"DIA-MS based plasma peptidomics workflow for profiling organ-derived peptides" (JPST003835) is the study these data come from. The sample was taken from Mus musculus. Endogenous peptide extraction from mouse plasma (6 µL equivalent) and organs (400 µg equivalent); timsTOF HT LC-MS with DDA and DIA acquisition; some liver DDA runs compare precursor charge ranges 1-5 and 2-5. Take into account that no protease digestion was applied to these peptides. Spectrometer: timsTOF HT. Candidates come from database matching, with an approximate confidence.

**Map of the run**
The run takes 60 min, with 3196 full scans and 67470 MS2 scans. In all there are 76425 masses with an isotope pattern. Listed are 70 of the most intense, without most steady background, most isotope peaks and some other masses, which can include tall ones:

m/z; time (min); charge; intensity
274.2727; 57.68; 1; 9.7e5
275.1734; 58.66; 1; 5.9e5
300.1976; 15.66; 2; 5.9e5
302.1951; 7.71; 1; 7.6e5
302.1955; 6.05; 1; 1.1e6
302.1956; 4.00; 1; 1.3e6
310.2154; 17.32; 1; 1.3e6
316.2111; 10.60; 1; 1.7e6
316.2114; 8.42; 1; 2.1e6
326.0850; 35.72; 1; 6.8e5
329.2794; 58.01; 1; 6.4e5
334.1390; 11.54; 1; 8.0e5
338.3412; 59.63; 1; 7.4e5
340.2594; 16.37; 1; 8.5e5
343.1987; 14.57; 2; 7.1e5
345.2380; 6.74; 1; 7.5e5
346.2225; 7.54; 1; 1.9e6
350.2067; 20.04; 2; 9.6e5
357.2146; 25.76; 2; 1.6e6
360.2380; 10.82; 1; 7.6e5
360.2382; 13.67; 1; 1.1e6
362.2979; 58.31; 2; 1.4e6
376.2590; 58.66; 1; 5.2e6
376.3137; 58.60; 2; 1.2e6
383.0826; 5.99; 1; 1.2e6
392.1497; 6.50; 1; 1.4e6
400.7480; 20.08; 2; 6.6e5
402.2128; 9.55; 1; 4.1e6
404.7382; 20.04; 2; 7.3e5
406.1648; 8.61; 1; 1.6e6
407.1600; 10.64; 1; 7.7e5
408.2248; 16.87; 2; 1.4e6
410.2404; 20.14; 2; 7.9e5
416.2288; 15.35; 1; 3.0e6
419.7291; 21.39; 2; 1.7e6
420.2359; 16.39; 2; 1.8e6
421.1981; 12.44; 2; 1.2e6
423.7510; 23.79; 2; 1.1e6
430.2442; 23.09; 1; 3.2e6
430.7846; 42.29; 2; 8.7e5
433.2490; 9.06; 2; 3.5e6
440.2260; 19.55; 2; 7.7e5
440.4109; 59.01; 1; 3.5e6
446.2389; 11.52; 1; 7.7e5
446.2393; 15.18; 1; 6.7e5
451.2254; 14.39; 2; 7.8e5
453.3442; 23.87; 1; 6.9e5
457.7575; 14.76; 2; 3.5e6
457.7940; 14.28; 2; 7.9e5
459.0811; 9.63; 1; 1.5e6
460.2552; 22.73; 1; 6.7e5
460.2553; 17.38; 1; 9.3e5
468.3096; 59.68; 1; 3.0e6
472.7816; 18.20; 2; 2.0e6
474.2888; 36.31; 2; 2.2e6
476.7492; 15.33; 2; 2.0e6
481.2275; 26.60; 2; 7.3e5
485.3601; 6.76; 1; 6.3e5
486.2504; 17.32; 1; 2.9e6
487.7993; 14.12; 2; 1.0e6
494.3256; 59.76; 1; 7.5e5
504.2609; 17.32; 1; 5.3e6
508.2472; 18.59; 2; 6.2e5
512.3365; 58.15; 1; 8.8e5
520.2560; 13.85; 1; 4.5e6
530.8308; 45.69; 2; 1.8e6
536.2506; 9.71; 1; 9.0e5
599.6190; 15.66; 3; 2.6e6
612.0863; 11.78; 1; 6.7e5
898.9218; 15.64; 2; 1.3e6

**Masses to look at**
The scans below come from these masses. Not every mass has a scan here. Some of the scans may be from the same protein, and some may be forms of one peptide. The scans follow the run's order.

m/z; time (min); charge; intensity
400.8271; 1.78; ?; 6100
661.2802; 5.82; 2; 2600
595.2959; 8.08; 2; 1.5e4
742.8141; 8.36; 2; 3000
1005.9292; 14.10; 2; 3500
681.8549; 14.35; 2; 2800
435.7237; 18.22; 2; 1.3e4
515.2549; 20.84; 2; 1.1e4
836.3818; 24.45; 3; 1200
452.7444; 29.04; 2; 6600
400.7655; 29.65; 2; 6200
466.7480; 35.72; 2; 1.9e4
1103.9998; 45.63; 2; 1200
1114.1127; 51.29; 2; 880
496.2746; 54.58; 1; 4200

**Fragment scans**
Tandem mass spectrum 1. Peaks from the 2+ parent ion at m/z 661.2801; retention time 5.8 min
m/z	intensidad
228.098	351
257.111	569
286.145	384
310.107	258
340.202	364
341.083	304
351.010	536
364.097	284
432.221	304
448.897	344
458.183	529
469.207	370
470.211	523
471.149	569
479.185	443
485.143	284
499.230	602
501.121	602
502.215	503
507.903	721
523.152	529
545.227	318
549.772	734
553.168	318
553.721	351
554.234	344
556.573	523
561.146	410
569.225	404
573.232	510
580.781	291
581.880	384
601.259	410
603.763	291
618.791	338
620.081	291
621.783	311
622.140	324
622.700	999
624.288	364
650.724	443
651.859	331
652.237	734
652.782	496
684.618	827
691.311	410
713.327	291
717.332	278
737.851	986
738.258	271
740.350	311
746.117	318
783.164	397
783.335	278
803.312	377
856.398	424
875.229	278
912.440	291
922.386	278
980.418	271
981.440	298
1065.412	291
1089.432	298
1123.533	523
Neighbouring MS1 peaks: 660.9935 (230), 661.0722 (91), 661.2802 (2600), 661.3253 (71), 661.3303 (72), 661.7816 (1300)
Best hit: DVEGTEDGSQRE
How sure: about even
Fragment matches:
| m/z | ion |
|---|---|
| 432.221 | y3 |
| 691.311 | y6 |
| 554.234 | y10++ |
| 603.763 | y11++ |
| 502.215 | b5 |
| 803.312 | b8 |
| 1089.432 | y10-H2O |
| 545.227 | y10-H2O++ |

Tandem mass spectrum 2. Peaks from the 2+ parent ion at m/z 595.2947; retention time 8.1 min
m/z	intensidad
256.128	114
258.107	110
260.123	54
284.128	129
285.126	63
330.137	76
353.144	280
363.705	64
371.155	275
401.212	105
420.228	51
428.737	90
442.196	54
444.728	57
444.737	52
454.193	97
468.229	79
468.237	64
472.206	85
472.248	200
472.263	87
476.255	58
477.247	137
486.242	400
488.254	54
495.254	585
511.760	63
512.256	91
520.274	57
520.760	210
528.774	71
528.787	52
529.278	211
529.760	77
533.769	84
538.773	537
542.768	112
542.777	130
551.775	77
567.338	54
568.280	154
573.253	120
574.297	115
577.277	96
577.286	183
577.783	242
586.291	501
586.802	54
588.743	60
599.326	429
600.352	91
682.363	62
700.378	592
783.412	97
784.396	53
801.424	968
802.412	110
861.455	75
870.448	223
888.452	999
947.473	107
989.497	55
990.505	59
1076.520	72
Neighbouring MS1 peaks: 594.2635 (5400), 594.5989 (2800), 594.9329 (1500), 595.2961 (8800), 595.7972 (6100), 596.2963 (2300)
Best hit: (+42.01)-ASTSTTIRSHS
How sure: almost certain
Fragment matches:
| m/z | ion |
|---|---|
| 330.137 | y3 |
| 486.242 | y4 |
| 599.326 | y5 |
| 700.378 | y6 |
| 801.424 | y7 |
| 401.212 | y7++ |
| 888.452 | y8 |
| 444.728 | y8++ |
| 989.497 | y9 |
| 495.254 | y9++ |
| 1076.520 | y10 |
| 538.773 | y10++ |
| 947.473 | b9 |
| 542.777 | b10++ |
| 468.229 | y4-H2O |
| 682.363 | y6-H2O |
| 783.412 | y7-H2O |
| 784.396 | y7-NH3 |
| 870.448 | y8-H2O |
| 529.760 | y10-H2O++ |
| 284.128 | b3-H2O |
| 371.155 | b4-H2O |
| 472.206 | b5-H2O |
| 573.253 | b6-H2O |
| 533.769 | b10-H2O++ |
| 586.291 | precursor-H2O++ |
| 990.505 | y9 M+1 |

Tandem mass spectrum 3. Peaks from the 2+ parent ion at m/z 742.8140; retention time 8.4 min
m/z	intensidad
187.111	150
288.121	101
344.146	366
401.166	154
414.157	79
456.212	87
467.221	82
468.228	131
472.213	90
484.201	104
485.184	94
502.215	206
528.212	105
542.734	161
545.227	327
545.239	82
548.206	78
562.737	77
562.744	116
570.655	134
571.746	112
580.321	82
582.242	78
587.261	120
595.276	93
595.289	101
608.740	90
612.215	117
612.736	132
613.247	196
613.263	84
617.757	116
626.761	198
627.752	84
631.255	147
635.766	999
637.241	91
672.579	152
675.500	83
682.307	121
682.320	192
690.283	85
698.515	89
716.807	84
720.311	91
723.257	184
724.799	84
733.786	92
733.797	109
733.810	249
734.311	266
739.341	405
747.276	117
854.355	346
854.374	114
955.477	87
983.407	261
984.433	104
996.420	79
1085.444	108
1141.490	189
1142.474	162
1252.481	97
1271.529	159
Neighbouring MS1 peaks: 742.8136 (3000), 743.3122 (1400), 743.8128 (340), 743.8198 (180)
Best hit: DVEGTEDGSQREY
How sure: almost certain
Fragment matches:
| m/z | ion |
|---|---|
| 467.221 | y3 |
| 595.289 | y4 |
| 682.320 | y5 |
| 739.341 | y6 |
| 854.355 | y7 |
| 983.407 | y8 |
| 542.734 | y9++ |
| 1141.490 | y10 |
| 635.766 | y11++ |
| 344.146 | b3 |
| 401.166 | b4 |
| 502.215 | b5 |
| 631.255 | b6 |
| 562.737 | y10-NH3++ |
| 626.761 | y11-H2O++ |
| 484.201 | b5-H2O |
| 613.247 | b6-H2O |
| 187.111 | a2 |
| 733.810 | precursor-H2O++ |
| 734.311 | precursor-NH3++ |
| 288.121 | EGT internal |

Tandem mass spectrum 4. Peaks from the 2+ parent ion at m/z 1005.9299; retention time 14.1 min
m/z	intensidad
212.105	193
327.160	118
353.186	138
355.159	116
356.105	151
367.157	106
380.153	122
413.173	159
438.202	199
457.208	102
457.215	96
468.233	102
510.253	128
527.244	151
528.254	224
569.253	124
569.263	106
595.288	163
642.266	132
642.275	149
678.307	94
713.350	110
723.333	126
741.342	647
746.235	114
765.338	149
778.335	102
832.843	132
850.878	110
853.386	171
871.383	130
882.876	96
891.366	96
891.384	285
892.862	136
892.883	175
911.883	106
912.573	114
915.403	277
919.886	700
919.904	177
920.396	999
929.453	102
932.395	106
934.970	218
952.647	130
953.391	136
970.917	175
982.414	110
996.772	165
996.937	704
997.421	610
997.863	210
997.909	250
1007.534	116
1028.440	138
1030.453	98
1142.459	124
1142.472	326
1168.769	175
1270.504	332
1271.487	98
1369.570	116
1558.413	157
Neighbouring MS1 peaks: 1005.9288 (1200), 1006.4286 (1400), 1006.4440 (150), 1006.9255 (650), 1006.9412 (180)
Best hit: ATGPEADVEGTEDGSQREY
How sure: almost certain
Fragment matches:
| m/z | ion |
|---|---|
| 595.288 | y4 |
| 1270.504 | y11 |
| 1369.570 | y12 |
| 778.335 | y14++ |
| 891.384 | y16++ |
| 919.886 | y17++ |
| 327.160 | b4 |
| 527.244 | b6 |
| 642.275 | b7 |
| 741.342 | b8 |
| 1028.440 | b11 |
| 850.878 | b17++ |
| 915.403 | b18++ |
| 882.876 | y16-NH3++ |
| 212.105 | b3-H2O |
| 438.202 | b5-H2O |
| 723.333 | b8-H2O |
| 713.350 | a8 |
| 996.937 | precursor-H2O++ |
| 997.421 | precursor-NH3++ |
| 355.159 | GPEA internal |
| 920.396 | y17++ M+1 |

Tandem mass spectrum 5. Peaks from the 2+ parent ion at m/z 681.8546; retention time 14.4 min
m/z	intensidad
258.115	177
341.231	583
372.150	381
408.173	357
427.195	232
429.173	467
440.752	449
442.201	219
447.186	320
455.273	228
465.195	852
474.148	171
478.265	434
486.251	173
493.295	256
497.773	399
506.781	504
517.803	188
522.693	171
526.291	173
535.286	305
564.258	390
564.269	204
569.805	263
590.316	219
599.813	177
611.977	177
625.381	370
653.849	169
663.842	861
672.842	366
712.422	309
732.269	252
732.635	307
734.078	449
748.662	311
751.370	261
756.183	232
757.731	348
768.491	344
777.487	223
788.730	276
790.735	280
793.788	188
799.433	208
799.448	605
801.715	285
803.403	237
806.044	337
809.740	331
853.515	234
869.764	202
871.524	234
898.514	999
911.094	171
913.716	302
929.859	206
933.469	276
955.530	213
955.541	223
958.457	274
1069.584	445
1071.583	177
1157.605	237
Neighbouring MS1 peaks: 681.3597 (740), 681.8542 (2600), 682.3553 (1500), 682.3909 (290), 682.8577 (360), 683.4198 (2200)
Best hit: RAIGGGLSSVGGGSST
How sure: almost certain
Fragment matches:
| m/z | ion |
|---|---|
| 408.173 | y5 |
| 465.195 | y6 |
| 564.258 | y7 |
| 341.231 | b3 |
| 455.273 | b5 |
| 625.381 | b7 |
| 712.422 | b8 |
| 799.448 | b9 |
| 898.514 | b10 |
| 955.530 | b11 |
| 478.265 | b11++ |
| 506.781 | b12++ |
| 1069.584 | b13 |
| 535.286 | b13++ |
| 447.186 | y6-H2O |
| 440.752 | b10-H2O++ |
| 497.773 | b12-H2O++ |
| 526.291 | b13-H2O++ |
| 569.805 | b14-H2O++ |
| 672.842 | precursor-H2O++ |

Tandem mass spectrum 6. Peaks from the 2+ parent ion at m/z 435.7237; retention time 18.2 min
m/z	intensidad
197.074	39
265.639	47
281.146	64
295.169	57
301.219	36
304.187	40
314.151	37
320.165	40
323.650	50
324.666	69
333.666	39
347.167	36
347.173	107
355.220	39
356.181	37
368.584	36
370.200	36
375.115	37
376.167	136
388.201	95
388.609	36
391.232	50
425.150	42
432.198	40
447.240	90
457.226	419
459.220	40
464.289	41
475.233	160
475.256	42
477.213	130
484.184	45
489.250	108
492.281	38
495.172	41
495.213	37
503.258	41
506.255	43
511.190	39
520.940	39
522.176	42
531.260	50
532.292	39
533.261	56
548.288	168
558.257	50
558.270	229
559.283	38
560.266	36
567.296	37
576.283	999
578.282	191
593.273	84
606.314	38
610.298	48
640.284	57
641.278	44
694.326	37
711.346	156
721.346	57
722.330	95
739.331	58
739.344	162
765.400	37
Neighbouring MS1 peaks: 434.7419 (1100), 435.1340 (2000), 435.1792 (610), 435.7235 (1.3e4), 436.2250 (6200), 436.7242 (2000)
Best hit: SGCKVTYL
How sure: highly likely
Fragment matches:
| m/z | ion |
|---|---|
| 295.169 | y2 |
| 376.167 | b4 |
| 475.233 | b5 |
| 576.283 | b6 |
| 739.344 | b7 |
| 765.400 | y7-H2O |
| 457.226 | b5-H2O |
| 558.270 | b6-H2O |
| 721.346 | b7-H2O |
| 722.330 | b7-NH3 |
| 447.240 | a5 |
| 548.288 | a6 |
| 388.201 | GCKV internal |
| 492.281 | KVTY internal |

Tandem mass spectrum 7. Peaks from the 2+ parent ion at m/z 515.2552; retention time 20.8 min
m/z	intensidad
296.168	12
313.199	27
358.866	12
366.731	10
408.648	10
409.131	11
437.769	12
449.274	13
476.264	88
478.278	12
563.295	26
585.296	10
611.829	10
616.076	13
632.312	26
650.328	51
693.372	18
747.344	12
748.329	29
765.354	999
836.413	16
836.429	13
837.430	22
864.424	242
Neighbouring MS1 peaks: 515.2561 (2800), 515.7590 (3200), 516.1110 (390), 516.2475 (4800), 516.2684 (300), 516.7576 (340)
Best hit: RGVYSSDVF
How sure: almost certain
Fragment matches:
| m/z | ion |
|---|---|
| 313.199 | b3 |
| 476.264 | b4 |
| 563.295 | b5 |
| 650.328 | b6 |
| 765.354 | b7 |
| 864.424 | b8 |
| 632.312 | b6-H2O |
| 747.344 | b7-H2O |
| 748.329 | b7-NH3 |
| 836.429 | a8 |

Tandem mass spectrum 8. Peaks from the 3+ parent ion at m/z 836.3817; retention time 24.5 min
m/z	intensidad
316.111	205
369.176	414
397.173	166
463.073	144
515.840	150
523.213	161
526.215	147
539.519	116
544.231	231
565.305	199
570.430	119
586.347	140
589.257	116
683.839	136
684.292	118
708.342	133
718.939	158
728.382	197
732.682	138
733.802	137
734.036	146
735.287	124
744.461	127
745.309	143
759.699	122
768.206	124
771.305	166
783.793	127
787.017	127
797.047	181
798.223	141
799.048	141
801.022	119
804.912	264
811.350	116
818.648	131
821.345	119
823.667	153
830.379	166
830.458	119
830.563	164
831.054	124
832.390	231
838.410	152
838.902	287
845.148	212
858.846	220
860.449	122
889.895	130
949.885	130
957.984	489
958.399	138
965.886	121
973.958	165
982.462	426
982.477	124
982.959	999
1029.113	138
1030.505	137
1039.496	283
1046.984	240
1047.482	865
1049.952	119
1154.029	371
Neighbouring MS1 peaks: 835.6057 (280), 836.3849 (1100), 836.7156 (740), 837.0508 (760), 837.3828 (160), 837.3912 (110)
Best hit: EADVEGTEDGSQREYIYLNRY
How sure: highly likely
Fragment matches:
| m/z | ion |
|---|---|
| 565.305 | y4 |
| 728.382 | y5 |
| 838.902 | y13++ |
| 982.462 | y16++ |
| 1046.984 | y17++ |
| 1154.029 | y19++ |
| 316.111 | b3 |
| 544.231 | b5 |
| 973.958 | y16-NH3++ |
| 397.173 | b4-H2O |
| 526.215 | b5-H2O |
| 684.292 | b7-H2O |
| 830.379 | precursor-H2O+++ |

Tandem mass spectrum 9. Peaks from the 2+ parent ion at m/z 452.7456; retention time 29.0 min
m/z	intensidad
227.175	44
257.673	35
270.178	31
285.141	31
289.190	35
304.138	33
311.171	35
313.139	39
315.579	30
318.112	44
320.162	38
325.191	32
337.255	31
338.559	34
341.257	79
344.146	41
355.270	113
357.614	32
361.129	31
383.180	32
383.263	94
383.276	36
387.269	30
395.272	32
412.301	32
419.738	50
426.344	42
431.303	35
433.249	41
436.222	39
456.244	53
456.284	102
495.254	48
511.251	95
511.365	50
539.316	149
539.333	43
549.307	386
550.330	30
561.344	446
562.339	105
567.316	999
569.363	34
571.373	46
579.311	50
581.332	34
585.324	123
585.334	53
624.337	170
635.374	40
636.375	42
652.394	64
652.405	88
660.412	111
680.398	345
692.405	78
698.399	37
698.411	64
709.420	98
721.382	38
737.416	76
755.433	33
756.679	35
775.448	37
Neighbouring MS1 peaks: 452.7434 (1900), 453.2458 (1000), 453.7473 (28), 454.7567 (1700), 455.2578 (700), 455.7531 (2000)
Best hit: EDVKLLGM
How sure: almost certain
Fragment matches:
| m/z | ion |
|---|---|
| 320.162 | y3 |
| 433.249 | y4 |
| 561.344 | y5 |
| 660.412 | y6 |
| 775.448 | y7 |
| 344.146 | b3 |
| 585.324 | b5 |
| 698.411 | b6 |
| 755.433 | b7 |
| 567.316 | b5-H2O |
| 680.398 | b6-H2O |
| 737.416 | b7-H2O |
| 227.175 | LL internal |
| 341.257 | VKL internal |
| 355.270 | KLL internal |
| 456.284 | DVKL internal |

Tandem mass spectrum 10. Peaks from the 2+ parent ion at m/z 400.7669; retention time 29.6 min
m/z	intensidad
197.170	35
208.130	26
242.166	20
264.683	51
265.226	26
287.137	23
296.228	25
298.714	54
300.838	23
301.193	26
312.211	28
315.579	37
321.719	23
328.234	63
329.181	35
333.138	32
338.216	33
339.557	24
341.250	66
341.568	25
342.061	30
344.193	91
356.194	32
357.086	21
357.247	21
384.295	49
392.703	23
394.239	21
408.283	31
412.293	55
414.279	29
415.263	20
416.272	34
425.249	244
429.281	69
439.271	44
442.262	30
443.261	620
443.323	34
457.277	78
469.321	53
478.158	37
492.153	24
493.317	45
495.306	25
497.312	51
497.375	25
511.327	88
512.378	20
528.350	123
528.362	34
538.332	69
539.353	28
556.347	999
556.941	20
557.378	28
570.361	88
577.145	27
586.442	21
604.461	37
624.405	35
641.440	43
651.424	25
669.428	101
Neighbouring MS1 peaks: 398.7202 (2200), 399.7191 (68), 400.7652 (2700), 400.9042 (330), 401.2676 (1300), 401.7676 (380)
Best hit: SGAKVLLL
How sure: highly likely
Next best: PVFLVIL, less likely
Fragment matches (top candidate):
| m/z | ion |
|---|---|
| 357.247 | y7++ |
| 344.193 | b4 |
| 443.261 | b5 |
| 556.347 | b6 |
| 669.428 | b7 |
| 425.249 | b5-H2O |
| 538.332 | b6-H2O |
| 651.424 | b7-H2O |
| 528.350 | a6 |
| 412.293 | AKVL internal |

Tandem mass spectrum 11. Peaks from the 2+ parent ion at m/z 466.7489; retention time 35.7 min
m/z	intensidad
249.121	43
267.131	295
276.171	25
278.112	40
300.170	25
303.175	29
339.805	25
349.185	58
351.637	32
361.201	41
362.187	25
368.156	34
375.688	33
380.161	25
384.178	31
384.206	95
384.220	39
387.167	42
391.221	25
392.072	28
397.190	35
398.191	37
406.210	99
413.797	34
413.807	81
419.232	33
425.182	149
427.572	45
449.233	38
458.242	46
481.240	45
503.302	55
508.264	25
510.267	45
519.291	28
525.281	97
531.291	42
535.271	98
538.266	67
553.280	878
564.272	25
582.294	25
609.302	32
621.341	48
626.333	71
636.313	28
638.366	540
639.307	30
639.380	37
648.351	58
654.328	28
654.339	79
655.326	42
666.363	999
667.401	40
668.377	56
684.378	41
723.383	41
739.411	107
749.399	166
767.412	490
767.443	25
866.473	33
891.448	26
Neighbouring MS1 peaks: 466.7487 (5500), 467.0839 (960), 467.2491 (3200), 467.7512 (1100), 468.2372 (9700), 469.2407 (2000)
Best hit: KGYGFITF
How sure: more likely than not
Next best: NYKFITF, less likely
Fragment matches (top candidate):
| m/z | ion |
|---|---|
| 267.131 | y2 |
| 349.185 | b3 |
| 406.210 | b4 |
| 553.280 | b5 |
| 666.363 | b6 |
| 767.412 | b7 |
| 384.206 | b7++ |
| 249.121 | y2-H2O |
| 535.271 | b5-H2O |
| 648.351 | b6-H2O |
| 749.399 | b7-H2O |
| 525.281 | a5 |
| 638.366 | a6 |
| 739.411 | a7 |
| 458.242 | precursor-NH3++ |
| 278.112 | GYG internal |
| 419.232 | GFIT internal |
| 425.182 | GYGF internal |

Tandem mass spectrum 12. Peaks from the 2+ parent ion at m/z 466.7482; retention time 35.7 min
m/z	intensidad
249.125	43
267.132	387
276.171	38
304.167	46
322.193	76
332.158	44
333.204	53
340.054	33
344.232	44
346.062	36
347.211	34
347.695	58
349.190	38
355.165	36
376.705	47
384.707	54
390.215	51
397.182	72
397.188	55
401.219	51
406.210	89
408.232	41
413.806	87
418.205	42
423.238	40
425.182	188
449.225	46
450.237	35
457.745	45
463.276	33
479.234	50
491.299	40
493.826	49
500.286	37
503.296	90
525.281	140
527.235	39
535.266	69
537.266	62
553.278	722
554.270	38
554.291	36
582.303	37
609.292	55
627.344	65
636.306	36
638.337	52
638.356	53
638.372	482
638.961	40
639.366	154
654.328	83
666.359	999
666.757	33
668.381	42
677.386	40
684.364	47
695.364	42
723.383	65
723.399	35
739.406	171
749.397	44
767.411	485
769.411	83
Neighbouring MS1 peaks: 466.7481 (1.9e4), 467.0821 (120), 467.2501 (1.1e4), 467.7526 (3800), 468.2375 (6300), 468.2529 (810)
Best hit: KGYGFITF
How sure: highly likely
Next best: NKYFLTF, less likely
Fragment matches (top candidate):
| m/z | ion |
|---|---|
| 267.132 | y2 |
| 349.190 | b3 |
| 406.210 | b4 |
| 553.278 | b5 |
| 666.359 | b6 |
| 767.411 | b7 |
| 249.125 | y2-H2O |
| 332.158 | b3-NH3 |
| 535.266 | b5-H2O |
| 749.397 | b7-H2O |
| 525.281 | a5 |
| 638.372 | a6 |
| 457.745 | precursor-H2O++ |
| 425.182 | GYGF internal |

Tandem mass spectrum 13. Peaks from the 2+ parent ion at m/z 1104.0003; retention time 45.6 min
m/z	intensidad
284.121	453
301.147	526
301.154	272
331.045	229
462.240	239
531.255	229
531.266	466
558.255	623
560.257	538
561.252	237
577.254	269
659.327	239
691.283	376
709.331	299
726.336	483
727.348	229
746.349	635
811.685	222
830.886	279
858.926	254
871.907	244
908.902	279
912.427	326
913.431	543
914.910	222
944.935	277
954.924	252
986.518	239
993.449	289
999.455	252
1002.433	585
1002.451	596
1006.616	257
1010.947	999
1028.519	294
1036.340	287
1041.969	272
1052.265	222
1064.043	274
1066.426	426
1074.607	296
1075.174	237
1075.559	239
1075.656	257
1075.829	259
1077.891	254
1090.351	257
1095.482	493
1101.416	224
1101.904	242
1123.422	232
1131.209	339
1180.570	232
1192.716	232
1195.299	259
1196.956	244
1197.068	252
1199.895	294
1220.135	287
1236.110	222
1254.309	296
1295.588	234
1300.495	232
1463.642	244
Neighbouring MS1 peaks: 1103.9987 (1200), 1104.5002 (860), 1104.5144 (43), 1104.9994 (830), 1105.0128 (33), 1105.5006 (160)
Best hit: AFDKYTWSSLMMSQVMNPA
How sure: almost certain
Fragment matches:
| m/z | ion |
|---|---|
| 301.147 | y3 |
| 531.255 | y5 |
| 659.327 | y6 |
| 746.349 | y7 |
| 1295.588 | y12 |
| 462.240 | b4 |
| 726.336 | b6 |
| 912.427 | b7 |
| 999.455 | b8 |
| 1010.947 | b17++ |
| 284.121 | y3-NH3 |
| 1463.642 | y13-H2O |
| 709.331 | b6-NH3 |
| 944.935 | b16-H2O++ |
| 1002.433 | b17-NH3++ |
| 1095.482 | precursor-NH3++ |

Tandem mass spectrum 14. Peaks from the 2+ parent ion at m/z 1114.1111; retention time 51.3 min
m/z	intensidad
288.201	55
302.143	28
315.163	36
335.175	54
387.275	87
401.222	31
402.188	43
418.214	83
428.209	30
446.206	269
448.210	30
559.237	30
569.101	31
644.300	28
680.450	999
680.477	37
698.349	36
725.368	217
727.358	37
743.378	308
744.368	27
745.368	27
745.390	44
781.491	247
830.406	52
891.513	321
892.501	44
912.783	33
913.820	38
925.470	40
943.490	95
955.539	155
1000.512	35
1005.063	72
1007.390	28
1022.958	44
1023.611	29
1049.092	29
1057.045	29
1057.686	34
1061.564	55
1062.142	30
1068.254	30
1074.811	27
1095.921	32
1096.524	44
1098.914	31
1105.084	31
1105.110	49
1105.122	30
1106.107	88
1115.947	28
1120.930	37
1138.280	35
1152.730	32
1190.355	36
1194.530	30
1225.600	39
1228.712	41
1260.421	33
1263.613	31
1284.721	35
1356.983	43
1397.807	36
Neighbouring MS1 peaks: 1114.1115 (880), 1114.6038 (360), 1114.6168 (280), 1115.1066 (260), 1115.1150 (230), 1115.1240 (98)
Best hit: MSVQPTVSLGGFEITPPVVLR
How sure: almost certain
Fragment matches:
| m/z | ion |
|---|---|
| 288.201 | y2 |
| 387.275 | y3 |
| 680.450 | y6 |
| 781.491 | y7 |
| 1023.611 | y9 |
| 1284.721 | y12 |
| 1397.807 | y13 |
| 891.513 | y17++ |
| 955.539 | y18++ |
| 1005.063 | y19++ |
| 446.206 | b4 |
| 644.300 | b6 |
| 743.378 | b7 |
| 830.406 | b8 |
| 943.490 | b9 |
| 1000.512 | b10 |
| 725.368 | b7-H2O |
| 925.470 | b9-H2O |
| 418.214 | a4 |
| 1105.110 | precursor-H2O++ |
| 315.163 | SVQ internal |

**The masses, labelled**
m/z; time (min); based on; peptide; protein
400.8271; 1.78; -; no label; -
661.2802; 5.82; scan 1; DVEGTEDGSQRE (uncertain); Angptl2, if the peptide is right
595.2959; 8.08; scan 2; (+42.01)-ASTSTTIRSHS; KRT6A of Homo sapiens (or a close relative), a contaminant
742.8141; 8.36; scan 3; DVEGTEDGSQREY; Angptl2
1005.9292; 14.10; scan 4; ATGPEADVEGTEDGSQREY; Angptl2
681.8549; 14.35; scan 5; RAIGGGLSSVGGGSST; KRT6A of Homo sapiens (or a close relative), a contaminant
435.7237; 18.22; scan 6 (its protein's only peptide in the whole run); SGCKVTYL; Pid1 (rests on one peptide)
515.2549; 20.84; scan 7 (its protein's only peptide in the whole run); RGVYSSDVF; Cp (rests on one peptide)
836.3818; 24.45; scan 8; EADVEGTEDGSQREYIYLNRY; Angptl2
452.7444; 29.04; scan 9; EDVKLLGM; Npm1
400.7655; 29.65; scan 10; SGAKVLLL; Notum
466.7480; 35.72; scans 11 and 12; KGYGFITF; Rbm39 (or a close relative)
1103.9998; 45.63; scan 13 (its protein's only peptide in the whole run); AFDKYTWSSLMMSQVMNPA; Serpina6 (rests on one peptide)
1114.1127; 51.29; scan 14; MSVQPTVSLGGFEITPPVVLR; Npm1
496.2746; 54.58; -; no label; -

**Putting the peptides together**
- Scans 2 and 5: 2 peptides of Keratin, type II cytoskeletal 6A (KRT6A, P02538, Homo sapiens), a common contaminant. These scans cover residues 2-12 and 533-548 of its 564 residues.
- Scans 3, 4 and 8: 3 peptides of Angiopoietin-related protein 2 (Angptl2, Q9R045). These scans cover residues 20-44 of its 493 residues. Scan 1 may belong here too.
- Scans 9 and 14: 2 peptides of Nucleophosmin (Npm1, Q61937). These scans cover residues 81-101 and 131-138 of its 292 residues.